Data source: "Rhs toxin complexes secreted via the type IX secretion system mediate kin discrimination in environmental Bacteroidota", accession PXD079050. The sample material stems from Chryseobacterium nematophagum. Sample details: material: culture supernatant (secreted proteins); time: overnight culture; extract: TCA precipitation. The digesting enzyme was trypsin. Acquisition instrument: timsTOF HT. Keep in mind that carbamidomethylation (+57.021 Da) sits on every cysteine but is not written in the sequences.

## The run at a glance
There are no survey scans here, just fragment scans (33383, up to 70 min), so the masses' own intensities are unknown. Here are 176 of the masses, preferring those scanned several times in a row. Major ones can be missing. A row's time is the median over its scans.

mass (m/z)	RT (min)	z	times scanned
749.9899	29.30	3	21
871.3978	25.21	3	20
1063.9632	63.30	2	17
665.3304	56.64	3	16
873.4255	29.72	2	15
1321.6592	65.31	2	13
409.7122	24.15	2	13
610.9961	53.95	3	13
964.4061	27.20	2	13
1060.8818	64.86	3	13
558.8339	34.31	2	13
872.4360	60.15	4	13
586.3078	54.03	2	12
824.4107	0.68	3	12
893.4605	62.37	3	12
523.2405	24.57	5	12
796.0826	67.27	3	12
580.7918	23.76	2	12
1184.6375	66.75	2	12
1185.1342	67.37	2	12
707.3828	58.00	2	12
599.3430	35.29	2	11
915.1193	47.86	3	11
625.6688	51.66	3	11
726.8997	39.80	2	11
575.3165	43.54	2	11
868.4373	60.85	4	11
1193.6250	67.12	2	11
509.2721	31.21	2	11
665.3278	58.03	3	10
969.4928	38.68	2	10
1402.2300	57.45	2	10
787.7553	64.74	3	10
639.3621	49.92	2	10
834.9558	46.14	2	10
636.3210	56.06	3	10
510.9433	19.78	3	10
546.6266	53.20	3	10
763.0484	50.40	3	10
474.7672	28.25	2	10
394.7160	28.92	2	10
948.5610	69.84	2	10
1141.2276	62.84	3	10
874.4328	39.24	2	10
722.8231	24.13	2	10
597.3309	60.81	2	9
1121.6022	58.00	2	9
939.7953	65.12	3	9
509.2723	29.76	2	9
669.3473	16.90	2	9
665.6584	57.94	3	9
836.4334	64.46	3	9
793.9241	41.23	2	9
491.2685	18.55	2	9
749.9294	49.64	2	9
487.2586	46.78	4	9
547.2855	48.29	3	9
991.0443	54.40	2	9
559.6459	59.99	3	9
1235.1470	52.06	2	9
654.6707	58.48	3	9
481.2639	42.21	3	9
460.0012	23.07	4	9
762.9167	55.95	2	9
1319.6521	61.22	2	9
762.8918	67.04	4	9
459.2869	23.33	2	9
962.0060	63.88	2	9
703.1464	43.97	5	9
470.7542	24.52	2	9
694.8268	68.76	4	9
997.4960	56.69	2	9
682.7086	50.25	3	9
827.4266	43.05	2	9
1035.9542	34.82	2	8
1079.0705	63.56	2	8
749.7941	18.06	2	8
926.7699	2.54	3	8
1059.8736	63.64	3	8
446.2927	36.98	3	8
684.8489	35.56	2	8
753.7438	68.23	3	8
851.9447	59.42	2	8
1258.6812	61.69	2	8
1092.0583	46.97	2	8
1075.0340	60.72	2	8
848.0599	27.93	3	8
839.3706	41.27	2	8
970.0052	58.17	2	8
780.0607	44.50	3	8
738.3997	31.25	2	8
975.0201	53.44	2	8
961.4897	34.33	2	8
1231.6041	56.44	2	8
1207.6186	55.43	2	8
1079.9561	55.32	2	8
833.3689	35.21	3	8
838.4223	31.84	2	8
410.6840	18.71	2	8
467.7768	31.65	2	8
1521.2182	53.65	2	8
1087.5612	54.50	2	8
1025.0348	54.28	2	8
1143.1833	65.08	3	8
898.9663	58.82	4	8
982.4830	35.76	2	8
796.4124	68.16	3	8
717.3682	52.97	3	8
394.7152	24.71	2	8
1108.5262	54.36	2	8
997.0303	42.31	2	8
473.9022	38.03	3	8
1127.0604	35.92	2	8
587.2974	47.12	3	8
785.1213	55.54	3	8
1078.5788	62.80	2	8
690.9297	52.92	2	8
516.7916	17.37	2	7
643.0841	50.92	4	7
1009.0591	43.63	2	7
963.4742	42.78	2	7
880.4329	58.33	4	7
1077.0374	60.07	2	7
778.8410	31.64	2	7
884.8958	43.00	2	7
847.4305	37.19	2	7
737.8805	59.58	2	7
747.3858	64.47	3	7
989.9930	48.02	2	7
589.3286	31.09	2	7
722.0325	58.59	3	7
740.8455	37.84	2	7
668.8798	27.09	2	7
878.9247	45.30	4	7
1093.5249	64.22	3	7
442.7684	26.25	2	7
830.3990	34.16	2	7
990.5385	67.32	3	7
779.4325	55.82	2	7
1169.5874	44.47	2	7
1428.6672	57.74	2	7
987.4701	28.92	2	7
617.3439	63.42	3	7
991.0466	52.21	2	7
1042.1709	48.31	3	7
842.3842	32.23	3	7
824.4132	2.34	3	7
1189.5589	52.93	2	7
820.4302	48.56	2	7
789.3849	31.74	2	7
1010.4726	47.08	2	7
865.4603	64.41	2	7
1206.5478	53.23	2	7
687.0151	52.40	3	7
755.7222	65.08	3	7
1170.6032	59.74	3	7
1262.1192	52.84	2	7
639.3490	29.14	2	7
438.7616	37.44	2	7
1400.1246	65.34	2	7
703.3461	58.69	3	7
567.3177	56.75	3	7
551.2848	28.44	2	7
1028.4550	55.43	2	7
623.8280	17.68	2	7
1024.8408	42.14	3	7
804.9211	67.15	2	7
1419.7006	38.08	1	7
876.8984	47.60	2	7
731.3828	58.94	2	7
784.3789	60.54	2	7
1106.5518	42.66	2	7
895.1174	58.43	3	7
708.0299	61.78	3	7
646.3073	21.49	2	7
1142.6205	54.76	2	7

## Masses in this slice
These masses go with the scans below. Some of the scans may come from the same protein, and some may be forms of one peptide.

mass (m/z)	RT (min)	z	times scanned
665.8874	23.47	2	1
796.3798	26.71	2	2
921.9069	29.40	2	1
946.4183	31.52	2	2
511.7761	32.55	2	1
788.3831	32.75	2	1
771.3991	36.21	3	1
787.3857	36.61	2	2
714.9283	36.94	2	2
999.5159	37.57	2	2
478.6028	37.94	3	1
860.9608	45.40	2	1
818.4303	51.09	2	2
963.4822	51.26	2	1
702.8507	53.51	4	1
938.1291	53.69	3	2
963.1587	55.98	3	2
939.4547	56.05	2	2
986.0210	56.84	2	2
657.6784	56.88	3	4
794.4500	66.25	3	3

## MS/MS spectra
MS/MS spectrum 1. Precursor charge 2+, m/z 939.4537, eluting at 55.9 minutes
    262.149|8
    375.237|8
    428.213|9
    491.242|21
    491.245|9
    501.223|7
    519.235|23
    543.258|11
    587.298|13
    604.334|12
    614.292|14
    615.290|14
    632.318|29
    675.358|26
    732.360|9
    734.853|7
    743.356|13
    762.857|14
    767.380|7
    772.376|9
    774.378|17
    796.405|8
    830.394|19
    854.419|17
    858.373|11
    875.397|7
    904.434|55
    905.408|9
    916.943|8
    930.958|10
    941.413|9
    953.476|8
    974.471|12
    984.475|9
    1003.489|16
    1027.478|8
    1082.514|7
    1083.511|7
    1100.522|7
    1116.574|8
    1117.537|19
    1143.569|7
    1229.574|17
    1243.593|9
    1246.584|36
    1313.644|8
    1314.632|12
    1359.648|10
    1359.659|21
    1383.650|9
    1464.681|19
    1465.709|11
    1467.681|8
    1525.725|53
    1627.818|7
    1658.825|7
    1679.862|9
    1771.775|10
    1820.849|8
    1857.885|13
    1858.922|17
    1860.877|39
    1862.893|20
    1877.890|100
Interpretation: FANWLENVNDWNLSR
How sure: near certain, 99%
Explained peaks:
262.149  y2
375.237  y3
491.242  a4
501.223  b4-18
519.235  b4
543.258  NWLE internal
615.290  b5-17
632.318  b5
675.358  y5
743.356  b6-18
772.376  y6-18
830.394  y13^2
858.373  b7-17
875.397  b7
904.434  y7
974.471  b8
1003.489  y8
1100.522  y9-17
1117.537  y9
1229.574  y10-17
1246.584  y10
1359.659  y11
1877.890  prec

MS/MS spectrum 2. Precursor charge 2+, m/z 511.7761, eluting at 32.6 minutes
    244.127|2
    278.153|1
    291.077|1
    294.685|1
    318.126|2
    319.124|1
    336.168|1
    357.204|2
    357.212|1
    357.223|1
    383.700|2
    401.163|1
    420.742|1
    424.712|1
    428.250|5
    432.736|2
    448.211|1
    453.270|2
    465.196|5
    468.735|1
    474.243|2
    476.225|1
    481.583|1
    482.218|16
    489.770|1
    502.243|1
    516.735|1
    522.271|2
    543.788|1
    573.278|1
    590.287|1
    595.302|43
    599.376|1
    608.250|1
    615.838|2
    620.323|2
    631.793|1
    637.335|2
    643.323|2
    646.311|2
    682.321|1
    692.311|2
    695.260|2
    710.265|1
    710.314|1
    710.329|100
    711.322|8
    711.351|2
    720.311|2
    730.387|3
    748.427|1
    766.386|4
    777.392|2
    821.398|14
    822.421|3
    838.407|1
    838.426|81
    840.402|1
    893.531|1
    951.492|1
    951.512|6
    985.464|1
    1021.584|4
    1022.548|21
Interpretation: ALKDIFCR
How sure: near certain, 99%
Explained peaks:
244.127  KD internal
318.126  y2-17
357.212  LKD internal
428.250  b4
465.196  y3-17
482.218  y3
595.302  y4
710.329  y5
821.398  y6-17
838.426  y6
951.512  y7
1022.548  prec

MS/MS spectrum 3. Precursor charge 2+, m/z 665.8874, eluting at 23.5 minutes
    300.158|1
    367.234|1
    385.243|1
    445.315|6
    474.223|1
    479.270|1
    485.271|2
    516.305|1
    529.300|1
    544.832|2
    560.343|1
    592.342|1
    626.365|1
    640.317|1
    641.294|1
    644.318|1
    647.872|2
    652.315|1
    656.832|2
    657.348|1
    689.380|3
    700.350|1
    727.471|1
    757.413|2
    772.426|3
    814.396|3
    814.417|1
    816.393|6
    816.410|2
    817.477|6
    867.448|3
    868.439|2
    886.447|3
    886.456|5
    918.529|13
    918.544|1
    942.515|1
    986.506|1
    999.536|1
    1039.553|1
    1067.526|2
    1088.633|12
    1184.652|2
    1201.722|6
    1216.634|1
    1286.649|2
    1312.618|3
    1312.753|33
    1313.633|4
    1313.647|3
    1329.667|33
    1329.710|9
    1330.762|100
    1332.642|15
Interpretation: ELGITKEDIGKK
How sure: near certain, 99%
Explained peaks:
300.158  b3
445.315  y4
516.305  y9^2
560.343  y5
689.380  y6
817.477  y7
868.439  b8-18
886.447  b8
918.529  y8
999.536  b9
1088.633  y10
1184.652  b11
1201.722  y11
1330.762  prec

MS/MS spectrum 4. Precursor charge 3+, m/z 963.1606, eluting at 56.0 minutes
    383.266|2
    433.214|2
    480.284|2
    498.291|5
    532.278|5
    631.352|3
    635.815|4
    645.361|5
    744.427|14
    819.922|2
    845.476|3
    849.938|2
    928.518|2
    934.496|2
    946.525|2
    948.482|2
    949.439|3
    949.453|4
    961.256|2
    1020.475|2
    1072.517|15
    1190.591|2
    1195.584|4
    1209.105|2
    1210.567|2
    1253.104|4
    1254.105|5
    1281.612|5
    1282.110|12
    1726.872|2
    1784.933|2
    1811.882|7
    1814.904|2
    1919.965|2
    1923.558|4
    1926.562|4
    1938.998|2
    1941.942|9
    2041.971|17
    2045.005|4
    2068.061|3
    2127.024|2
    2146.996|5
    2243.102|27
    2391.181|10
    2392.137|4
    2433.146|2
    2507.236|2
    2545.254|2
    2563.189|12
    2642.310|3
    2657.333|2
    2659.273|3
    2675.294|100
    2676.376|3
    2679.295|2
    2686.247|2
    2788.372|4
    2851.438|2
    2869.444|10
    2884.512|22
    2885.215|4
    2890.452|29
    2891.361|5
Interpretation: VILGDFVTTEDGTGIVHIAPTFGADDAR
How sure: near certain, 99%
Explained peaks:
383.266  b4
480.284  b5-18
498.291  b5
635.815  y12^2
645.361  b6
744.427  b7
845.476  b8
928.518  b9-18
934.496  b18^2
946.525  b9
949.439  y9
1020.475  y10
1072.517  y21^2
1190.591  b11
1195.584  y23^2
1253.104  y24^2
1281.612  y25^2
1282.110  y25^2+i
1938.998  b19
1941.942  y19
2127.024  y21-17
2243.102  y22
2642.310  b26
2675.294  y26
2788.372  y27

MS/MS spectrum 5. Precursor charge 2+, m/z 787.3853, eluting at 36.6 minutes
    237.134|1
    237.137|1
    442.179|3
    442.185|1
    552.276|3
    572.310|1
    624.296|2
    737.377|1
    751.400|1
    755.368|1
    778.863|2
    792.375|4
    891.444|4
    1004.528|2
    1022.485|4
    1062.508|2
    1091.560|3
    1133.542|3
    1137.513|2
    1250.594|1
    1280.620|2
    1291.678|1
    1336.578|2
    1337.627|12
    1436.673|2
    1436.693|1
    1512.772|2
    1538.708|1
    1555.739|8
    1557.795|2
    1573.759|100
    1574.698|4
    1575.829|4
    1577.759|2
Interpretation: HVSLDGNNLGFMGGR
How sure: near certain, 99%
Explained peaks:
237.134  b2
552.276  b5
624.296  y6
737.377  y7
778.863  prec-17^2
1022.485  y10
1137.513  y11
1250.594  y12
1337.627  y13
1436.693  y14
1573.759  prec

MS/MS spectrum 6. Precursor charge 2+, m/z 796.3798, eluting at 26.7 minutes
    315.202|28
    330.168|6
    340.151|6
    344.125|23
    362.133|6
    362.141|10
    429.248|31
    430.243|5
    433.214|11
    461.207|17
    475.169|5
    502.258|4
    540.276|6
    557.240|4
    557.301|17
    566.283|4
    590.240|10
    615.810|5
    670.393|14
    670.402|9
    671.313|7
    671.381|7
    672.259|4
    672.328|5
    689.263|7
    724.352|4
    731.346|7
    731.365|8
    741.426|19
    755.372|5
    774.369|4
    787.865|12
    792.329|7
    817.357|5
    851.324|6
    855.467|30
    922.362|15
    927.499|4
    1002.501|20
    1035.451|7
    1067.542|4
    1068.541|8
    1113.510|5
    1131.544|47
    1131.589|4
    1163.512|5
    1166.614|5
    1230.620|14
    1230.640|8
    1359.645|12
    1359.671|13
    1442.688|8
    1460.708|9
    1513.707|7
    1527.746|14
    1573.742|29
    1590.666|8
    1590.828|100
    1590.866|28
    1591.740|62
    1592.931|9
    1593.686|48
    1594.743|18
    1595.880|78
Interpretation: MTEVEM(+15.99)NAIQNPAK
How sure: near certain, 99%
Explained peaks:
315.202  y3
330.168  TEV internal
344.125  b3-18
362.141  b3
429.248  y4
433.214  a4
461.207  b4
540.276  y5-17
557.301  y5
566.283  y10^2
590.240  b5
615.810  y11^2
670.393  y6
741.426  y7
787.865  prec-17^2
851.324  b7
855.467  y8
922.362  b8
1002.501  y9
1035.451  b9
1067.542  y10-64
1131.544  y10
1163.512  b10
1166.614  y11-64
1230.620  y11
1359.645  y12
1442.688  y13-18
1460.708  y13
1591.740  prec

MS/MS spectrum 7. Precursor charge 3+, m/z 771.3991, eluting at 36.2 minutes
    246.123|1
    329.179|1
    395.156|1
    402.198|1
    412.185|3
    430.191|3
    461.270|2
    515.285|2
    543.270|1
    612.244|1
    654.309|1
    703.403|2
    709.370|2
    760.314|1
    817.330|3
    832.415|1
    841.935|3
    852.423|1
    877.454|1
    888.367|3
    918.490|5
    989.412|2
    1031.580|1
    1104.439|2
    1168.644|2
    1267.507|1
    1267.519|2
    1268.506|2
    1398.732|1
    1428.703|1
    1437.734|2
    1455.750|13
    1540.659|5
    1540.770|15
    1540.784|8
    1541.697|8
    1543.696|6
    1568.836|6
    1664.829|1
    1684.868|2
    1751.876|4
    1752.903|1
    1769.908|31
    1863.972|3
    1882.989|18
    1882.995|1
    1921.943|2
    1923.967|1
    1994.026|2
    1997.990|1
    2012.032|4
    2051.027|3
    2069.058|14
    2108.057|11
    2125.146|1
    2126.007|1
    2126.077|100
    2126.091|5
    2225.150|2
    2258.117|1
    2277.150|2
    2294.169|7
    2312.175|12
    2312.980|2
Interpretation: SVGGEISNLGTEHISQLEKEGK
How sure: near certain, 99%
Explained peaks:
402.198  a5
412.185  b5-18
430.191  b5
461.270  y4
703.403  y6
841.935  y15^2
918.490  y8
1031.580  y9
1168.644  y10
1398.732  y12
1437.734  y13-18
1455.750  y13
1568.836  y14
1751.876  y16-18
1752.903  y16-17
1769.908  y16
1882.989  y17
1994.026  y18-18
2012.032  y18
2051.027  y19-18
2069.058  y19
2108.057  y20-18
2126.077  y20
2225.150  y21
2312.175  prec

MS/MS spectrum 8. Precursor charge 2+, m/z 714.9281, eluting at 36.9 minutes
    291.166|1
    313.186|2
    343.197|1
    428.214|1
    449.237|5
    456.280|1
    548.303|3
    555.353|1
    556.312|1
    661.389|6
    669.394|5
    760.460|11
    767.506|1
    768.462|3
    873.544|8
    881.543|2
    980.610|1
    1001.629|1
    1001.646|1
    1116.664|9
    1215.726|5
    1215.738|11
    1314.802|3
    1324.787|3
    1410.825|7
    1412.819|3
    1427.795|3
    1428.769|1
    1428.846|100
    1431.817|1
Interpretation: NVVDKIVLVSASGK
How sure: near certain, 99%
Explained peaks:
291.166  y3
313.186  b3
343.197  VDK internal
428.214  b4
449.237  y5
456.280  VDKI internal
548.303  y6
556.312  b5
661.389  y7
669.394  b6
760.460  y8
768.462  b7
873.544  y9
881.543  b8
980.610  b9
1001.629  y10
1116.664  y11
1215.726  y12
1314.802  y13
1428.846  prec

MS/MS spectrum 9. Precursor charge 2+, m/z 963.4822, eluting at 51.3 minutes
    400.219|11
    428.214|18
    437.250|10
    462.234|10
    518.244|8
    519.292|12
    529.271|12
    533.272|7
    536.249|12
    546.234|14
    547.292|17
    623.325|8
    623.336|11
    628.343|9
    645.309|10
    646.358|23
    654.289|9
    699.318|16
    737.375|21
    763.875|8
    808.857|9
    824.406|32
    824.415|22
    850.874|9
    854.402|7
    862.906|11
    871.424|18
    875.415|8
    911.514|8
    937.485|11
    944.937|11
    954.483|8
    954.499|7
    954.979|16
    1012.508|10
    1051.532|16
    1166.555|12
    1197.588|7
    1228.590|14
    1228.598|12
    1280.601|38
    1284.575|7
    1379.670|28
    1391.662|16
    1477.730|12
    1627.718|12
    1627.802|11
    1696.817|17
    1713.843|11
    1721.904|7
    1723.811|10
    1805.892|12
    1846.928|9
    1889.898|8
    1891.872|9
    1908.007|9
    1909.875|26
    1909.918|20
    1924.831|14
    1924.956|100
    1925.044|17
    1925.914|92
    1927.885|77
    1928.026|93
Interpretation: AINTFVNDNLSNWYVR
How sure: near certain, 99%
Explained peaks:
400.219  b4
437.250  y3
462.234  NTFV internal
519.292  a5
529.271  b5-18
547.292  b5
623.325  y4
628.343  b6-18
646.358  b6
737.375  y5
763.875  y12^2
824.406  y6
862.906  y14-17^2
871.424  y14^2
875.415  b8
937.485  y7
954.483  prec-18^2
954.979  prec-17^2
1051.532  y8
1166.555  y9
1280.601  y10
1379.670  y11
1627.802  y13
1723.811  y14-18

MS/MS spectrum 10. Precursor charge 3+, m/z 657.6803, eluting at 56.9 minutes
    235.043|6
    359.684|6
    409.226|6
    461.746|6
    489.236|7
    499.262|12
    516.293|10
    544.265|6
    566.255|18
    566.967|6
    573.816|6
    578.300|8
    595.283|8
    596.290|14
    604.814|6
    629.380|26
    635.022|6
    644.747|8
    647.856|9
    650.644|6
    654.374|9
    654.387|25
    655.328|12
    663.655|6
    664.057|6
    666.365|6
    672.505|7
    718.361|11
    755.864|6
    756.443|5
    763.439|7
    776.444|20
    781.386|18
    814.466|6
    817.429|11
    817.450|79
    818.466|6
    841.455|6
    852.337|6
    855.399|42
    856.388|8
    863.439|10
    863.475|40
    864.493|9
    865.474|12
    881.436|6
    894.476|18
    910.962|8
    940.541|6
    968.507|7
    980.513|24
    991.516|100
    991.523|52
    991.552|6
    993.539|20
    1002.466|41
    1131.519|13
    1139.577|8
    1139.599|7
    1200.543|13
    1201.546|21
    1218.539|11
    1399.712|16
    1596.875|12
Interpretation: TDKPVLYYPLDSWFVK
How sure: very likely, 90%
Explained peaks:
409.226  b7^2
489.236  YPLD internal
654.387  b6
666.365  y5
781.386  y6
817.450  b7
863.439  b14^2
894.476  y7
980.513  b8
991.523  y8

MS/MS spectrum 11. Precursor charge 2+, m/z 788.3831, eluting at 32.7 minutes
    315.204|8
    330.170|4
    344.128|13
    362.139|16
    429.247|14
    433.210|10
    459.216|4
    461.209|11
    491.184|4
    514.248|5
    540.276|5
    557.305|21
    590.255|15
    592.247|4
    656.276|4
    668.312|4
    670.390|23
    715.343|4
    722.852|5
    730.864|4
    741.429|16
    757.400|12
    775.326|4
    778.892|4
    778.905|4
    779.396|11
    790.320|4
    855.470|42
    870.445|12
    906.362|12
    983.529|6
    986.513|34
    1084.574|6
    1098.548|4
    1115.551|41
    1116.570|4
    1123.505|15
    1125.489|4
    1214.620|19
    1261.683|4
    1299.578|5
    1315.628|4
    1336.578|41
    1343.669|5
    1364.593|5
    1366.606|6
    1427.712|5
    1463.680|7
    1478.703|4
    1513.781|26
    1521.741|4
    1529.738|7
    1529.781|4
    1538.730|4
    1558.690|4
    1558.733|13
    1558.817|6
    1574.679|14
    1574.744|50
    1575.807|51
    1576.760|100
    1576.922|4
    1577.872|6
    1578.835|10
Relative to scan 6, the neutral mass is about 15.99 Da lighter. Recurring here: scan 6's b3, b4, y3, y4, y5, y6, y7 and y8. Shifted by that mass: scan 6's y9 to 986.513, y10 to 1115.551, y11 to 1214.620, y12 to 1343.669.
Interpretation: MTEVEMNAIQNPAK
How sure: near certain, 99%
Explained peaks:
315.204  y3
330.170  TEV internal
344.128  b3-18
362.139  b3
429.247  y4
433.210  a4
461.209  b4
540.276  y5-17
557.305  y5
590.255  b5
670.390  y6
741.429  y7
855.470  y8
986.513  y9
1115.551  y10
1214.620  y11
1343.669  y12

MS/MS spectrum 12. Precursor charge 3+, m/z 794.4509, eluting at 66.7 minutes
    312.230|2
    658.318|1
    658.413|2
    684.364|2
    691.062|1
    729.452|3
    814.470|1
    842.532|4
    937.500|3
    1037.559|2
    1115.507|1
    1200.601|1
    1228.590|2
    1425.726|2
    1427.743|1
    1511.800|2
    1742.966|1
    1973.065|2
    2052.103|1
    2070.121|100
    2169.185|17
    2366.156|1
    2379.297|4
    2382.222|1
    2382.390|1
Interpretation: VLVPVMDSKAEEQILAVADLIK
How sure: very likely, 90%
Explained peaks:
312.230  b3
658.413  y6
729.452  y7
814.470  y15^2
842.532  y8
937.500  y17^2
1742.966  y16
1973.065  y18
2052.103  y19-18
2070.121  y19
2169.185  y20

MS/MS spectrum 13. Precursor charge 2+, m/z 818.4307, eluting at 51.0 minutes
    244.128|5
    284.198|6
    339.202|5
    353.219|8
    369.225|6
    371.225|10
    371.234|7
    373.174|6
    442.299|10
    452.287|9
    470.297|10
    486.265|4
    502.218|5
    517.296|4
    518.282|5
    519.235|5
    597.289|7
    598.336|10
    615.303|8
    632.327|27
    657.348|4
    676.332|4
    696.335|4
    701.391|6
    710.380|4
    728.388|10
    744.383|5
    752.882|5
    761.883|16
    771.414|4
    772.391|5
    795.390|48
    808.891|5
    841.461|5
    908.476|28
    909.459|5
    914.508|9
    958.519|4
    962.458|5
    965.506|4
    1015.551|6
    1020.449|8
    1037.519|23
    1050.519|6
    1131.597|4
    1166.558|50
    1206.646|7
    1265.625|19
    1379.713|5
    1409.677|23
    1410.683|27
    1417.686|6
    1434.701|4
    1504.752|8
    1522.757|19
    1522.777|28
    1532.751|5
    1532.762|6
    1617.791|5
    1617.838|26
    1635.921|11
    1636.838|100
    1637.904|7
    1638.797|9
Interpretation: IIGSVEELYNEIEK
How sure: near certain, 99%
Explained peaks:
244.128  GSV internal
284.198  b3
353.219  b4-18
371.225  b4
373.174  GSVE internal
442.299  a5
452.287  b5-18
470.297  b5
518.282  y4
615.303  y5-17
632.327  y5
696.335  y12-18^2
710.380  b7-18
728.388  b7
752.882  y13-18^2
761.883  y13^2
795.390  y6
841.461  b8
908.476  y7
1037.519  y8
1166.558  y9
1265.625  y10
1409.677  y12
1410.683  y12+i
1504.752  y13-18
1522.757  y13

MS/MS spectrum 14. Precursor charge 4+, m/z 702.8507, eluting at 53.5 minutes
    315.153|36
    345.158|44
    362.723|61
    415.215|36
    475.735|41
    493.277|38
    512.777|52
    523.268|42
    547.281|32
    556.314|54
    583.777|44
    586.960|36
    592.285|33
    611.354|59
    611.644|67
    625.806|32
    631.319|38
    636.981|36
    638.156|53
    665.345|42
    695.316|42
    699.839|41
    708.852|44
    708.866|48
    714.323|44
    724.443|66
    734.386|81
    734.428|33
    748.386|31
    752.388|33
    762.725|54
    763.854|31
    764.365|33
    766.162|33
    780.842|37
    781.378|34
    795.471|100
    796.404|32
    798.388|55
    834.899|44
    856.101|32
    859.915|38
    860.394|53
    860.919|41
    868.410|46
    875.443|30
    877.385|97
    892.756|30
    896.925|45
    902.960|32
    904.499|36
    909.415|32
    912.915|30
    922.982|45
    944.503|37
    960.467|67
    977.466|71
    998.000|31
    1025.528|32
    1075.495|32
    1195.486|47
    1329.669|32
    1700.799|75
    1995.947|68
Interpretation: ENPFKDFVIGNMSEQNYALVDLHK
How sure: very likely, 90%
Explained peaks:
362.723  y6^2
611.354  y5
631.319  b11^2
665.345  y11^2
708.866  y12^2
714.323  b6-17
724.443  y6
734.386  PFKDFV internal
795.471  y7
859.915  y15^2
860.394  b7-18
977.466  b8
1329.669  y11
1700.799  y15-18

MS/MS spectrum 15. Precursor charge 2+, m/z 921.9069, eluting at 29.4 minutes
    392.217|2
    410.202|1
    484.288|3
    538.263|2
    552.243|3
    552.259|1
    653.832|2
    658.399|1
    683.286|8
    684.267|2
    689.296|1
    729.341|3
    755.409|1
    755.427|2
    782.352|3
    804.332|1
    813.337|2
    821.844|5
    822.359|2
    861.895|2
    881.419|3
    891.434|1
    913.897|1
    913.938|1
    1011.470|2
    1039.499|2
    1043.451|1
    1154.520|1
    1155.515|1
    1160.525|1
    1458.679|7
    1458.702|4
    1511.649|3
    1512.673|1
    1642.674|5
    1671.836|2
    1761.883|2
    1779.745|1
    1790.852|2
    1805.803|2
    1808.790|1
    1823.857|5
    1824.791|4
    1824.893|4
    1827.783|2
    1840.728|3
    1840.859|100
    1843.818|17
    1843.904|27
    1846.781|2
Interpretation: TVMNDQDGTVVMCGSTK
How sure: near certain, 99%
Explained peaks:
392.217  y4
552.243  y5
683.286  y6
689.296  b6
782.352  y7
804.332  b7
813.337  y15-17^2
821.844  y15^2
881.419  y8
1039.499  y10
1043.451  b10-18
1154.520  y11
1155.515  y11+i
1160.525  b11
1511.649  y14
1642.674  y15

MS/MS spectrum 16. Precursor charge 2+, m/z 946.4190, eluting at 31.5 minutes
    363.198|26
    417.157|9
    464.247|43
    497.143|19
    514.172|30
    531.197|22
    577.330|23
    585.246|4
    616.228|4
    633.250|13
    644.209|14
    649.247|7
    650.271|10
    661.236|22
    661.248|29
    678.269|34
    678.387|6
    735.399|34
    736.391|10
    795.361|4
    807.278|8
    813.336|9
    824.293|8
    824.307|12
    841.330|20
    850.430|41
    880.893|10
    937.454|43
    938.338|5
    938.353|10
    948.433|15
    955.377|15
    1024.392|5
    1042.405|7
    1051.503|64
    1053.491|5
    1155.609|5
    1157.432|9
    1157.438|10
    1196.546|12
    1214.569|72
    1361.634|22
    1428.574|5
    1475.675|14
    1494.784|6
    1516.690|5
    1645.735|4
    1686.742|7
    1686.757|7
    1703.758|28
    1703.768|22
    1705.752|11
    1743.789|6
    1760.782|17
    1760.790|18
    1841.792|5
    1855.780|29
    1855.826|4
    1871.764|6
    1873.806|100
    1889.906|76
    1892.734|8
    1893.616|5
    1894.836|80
Interpretation: MGGGNNFYNSDGTLTSTR
How sure: near certain, 99%
Explained peaks:
363.198  y3
417.157  b5
464.247  y4
514.172  b6-17
531.197  b6
577.330  y5
650.271  a7
661.236  b7-17
678.269  b7
678.387  y6
735.399  y7
795.361  y14^2
813.336  a8
824.307  b8-17
841.330  b8
850.430  y8
880.893  y17^2
937.454  y9
938.353  b9-17
955.377  b9
1024.392  b10-18
1042.405  b10
1051.503  y10
1157.432  b11
1196.546  y11-18
1214.569  y11
1361.634  y12
1428.574  b14
1475.675  y13
1686.742  y16-17
1703.758  y16
1760.782  y17

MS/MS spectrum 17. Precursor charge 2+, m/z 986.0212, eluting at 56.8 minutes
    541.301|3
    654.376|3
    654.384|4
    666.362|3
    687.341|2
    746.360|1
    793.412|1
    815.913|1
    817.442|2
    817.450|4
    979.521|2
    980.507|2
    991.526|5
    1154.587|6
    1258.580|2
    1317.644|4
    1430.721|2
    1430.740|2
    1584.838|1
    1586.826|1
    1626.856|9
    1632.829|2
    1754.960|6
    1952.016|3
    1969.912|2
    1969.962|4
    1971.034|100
The same neutral mass as scan 10, at another charge and at about the same time. Shared peaks include that scan's b6, b7, b8, y5 and y8.
Interpretation: TDKPVLYYPLDSWFVK
How sure: very likely, 90%
Explained peaks:
541.301  b5
654.384  b6
666.362  y5
817.442  b7
980.507  b8
991.526  y8
1154.587  y9
1317.644  y10
1430.740  y11
1626.856  y13
1754.960  y14
1971.034  prec

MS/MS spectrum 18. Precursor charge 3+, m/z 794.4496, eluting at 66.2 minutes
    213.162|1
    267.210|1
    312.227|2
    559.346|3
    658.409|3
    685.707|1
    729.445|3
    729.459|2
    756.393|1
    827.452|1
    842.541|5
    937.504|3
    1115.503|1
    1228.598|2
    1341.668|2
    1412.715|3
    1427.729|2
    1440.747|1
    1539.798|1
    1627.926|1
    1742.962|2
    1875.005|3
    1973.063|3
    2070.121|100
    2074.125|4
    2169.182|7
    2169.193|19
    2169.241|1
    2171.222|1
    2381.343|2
Same precursor as scan 12 and at about the same time. Recurring here: scan 12's y6, y7, y8, y16, y17^2, y18, y19 and y20.
Interpretation: VLVPVMDSKAEEQILAVADLIK
How sure: very likely, 90%
Explained peaks:
213.162  b2
312.227  b3
559.346  y5
658.409  y6
729.445  y7
842.541  y8
937.504  y17^2
1539.798  b14
1627.926  y15
1742.962  y16
1973.063  y18
2070.121  y19
2169.182  y20
2381.343  prec

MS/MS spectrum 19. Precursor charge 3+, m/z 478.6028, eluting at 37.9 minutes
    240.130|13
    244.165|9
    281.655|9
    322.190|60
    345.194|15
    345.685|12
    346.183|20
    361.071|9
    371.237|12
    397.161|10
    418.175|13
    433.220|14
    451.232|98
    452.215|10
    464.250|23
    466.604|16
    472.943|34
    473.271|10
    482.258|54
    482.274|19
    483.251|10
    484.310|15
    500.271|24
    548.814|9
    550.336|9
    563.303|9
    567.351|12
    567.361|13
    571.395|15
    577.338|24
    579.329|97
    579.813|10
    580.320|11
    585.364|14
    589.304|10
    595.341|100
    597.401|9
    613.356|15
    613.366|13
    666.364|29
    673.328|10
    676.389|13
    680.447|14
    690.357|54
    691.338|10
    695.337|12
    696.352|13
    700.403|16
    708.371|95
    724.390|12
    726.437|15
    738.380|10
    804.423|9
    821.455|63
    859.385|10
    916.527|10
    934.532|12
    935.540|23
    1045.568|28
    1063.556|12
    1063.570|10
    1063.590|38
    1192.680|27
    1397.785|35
Interpretation: none found

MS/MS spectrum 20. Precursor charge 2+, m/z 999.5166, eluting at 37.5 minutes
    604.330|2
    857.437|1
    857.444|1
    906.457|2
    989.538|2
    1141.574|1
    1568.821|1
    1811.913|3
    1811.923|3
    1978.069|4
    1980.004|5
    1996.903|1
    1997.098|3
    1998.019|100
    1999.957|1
Compared with scan 7, the neutral mass is about 314.16 Da lighter. Shifted by that mass: scan 7's y8 to 604.330 (y5 here), y13 to 1141.574 (y10 here), y17 to 1568.821 (y14 here), y20 to 1811.913 (y17 here).
Interpretation: SVGGEISNLGTEHISQLEK
How sure: toss-up, 60%
Explained peaks:
604.330  y5
857.437  b9
906.457  y17^2
1141.574  y10
1568.821  y14
1811.913  y17
1998.019  prec

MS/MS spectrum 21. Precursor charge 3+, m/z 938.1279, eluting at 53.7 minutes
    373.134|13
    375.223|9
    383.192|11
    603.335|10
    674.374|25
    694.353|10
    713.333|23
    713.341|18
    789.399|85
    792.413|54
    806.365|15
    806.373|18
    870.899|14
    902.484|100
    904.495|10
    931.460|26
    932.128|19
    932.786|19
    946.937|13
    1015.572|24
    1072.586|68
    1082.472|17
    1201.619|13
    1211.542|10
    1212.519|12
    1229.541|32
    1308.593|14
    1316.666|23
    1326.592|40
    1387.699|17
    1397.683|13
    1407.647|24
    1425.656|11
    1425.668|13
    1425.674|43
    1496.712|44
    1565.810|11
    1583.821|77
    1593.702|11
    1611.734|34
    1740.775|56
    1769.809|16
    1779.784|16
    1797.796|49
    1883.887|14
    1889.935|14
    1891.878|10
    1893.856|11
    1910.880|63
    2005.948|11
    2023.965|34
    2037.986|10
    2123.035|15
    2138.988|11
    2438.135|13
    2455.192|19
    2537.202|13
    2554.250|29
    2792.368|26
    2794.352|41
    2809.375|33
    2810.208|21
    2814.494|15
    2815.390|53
Interpretation: ENGESVHLTDFPVADEGLIDADLVEK
How sure: near certain, 99%
Explained peaks:
373.134  ADEG internal
375.223  y3
383.192  PVAD internal
603.335  y5
674.374  y6
694.353  y13^2
713.333  b13^2
789.399  y7
792.413  y15^2
806.365  b15^2
870.899  b16^2
902.484  y8
932.128  prec-18^3
946.937  b18-18^2
1015.572  y9
1072.586  y10
1082.472  b10
1211.542  b11-18
1212.519  b11-17
1229.541  b11
1308.593  b12-18
1316.666  y12
1326.592  b12
1387.699  y13
1407.647  b13-18
1425.668  b13
1496.712  b14
1565.810  y15-18
1583.821  y15
1611.734  b15
1740.775  b16
1769.809  a17
1779.784  b17-18
1797.796  b17
1893.856  b18-17
1910.880  b18
2005.948  b19-18
2023.965  b19
2138.988  b20
2438.135  b23
2537.202  b24

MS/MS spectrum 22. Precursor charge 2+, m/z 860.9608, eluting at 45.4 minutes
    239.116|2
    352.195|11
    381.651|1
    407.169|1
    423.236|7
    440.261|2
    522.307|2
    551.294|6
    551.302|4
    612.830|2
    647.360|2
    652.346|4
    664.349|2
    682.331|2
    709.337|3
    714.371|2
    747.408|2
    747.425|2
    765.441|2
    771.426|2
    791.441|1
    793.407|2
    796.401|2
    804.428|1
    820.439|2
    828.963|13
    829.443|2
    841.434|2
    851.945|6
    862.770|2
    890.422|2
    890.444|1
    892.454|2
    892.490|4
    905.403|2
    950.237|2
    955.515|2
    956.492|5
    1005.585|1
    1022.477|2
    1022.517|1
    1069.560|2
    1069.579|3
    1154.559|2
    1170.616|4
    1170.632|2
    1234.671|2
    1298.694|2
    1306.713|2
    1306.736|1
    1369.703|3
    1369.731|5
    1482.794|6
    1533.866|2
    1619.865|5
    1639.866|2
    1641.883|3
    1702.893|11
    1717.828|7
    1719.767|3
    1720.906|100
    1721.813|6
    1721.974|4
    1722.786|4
Interpretation: THLAQTITSM(+15.99)VFSLR
How sure: near certain, 99%
Explained peaks:
239.116  b2
352.195  b3
423.236  b4
522.307  y4
551.294  b5
652.346  b6
747.408  b7-18
791.441  y7-64
828.963  prec-64^2
851.945  prec-18^2
892.490  y8-64
956.492  y8
1069.579  y9
1170.616  y10
1298.694  y11
1369.703  y12
1482.794  y13
1619.865  y14
1720.906  prec

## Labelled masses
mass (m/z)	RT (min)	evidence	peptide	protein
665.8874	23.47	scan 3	ELGITKEDIGKK	ileS
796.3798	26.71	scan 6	MTEVEM(+15.99)NAIQNPAK	Uncharacterized protein (A0A3M7LEC0)
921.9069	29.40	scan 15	TVMNDQDGTVVMCGSTK	Uncharacterized protein (A0A3M7LEC0)
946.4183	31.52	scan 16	MGGGNNFYNSDGTLTSTR	Uncharacterized protein (A0A3M7LEC0)
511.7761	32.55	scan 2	ALKDIFCR	ileS
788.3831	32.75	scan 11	MTEVEMNAIQNPAK	Uncharacterized protein (A0A3M7LEC0)
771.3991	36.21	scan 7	SVGGEISNLGTEHISQLEKEGK	ileS
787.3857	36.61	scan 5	HVSLDGNNLGFMGGR	Uncharacterized protein (A0A3M7LEC0)
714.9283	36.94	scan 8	NVVDKIVLVSASGK	ileS
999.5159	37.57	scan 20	SVGGEISNLGTEHISQLEK (uncertain)	ileS, if the peptide is right
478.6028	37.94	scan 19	no label	-
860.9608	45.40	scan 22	THLAQTITSM(+15.99)VFSLR	ileS
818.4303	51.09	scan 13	IIGSVEELYNEIEK	ileS
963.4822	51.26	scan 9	AINTFVNDNLSNWYVR	ileS
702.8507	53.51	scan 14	ENPFKDFVIGNMSEQNYALVDLHK	ileS
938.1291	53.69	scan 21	ENGESVHLTDFPVADEGLIDADLVEK	ileS
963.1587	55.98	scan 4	VILGDFVTTEDGTGIVHIAPTFGADDAR	ileS
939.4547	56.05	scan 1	FANWLENVNDWNLSR	ileS
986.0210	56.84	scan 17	TDKPVLYYPLDSWFVK	ileS
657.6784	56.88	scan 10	TDKPVLYYPLDSWFVK	ileS
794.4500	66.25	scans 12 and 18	VLVPVMDSKAEEQILAVADLIK	ileS

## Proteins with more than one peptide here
- Scans 1, 2, 3, 4, 7, 8, 9, 10, 12, 13, 14, 17, 18, 21 and 22: 13 peptides of Isoleucine--tRNA ligase (ileS, A0A3M7LEV7). These scans cover residues 64-71, 100-111, 342-369, 458-473, 500-514, 535-548, 557-594, 795-810, 865-905, 919-940 and 981-1002 of its 1129 residues. Scan 20 may belong here too.
- Scans 5, 6, 11, 15 and 16: 4 peptides of Uncharacterized protein (D1632_03640, A0A3M7LEC0). These scans cover residues 110-142, 170-183 and 423-439 of its 624 residues.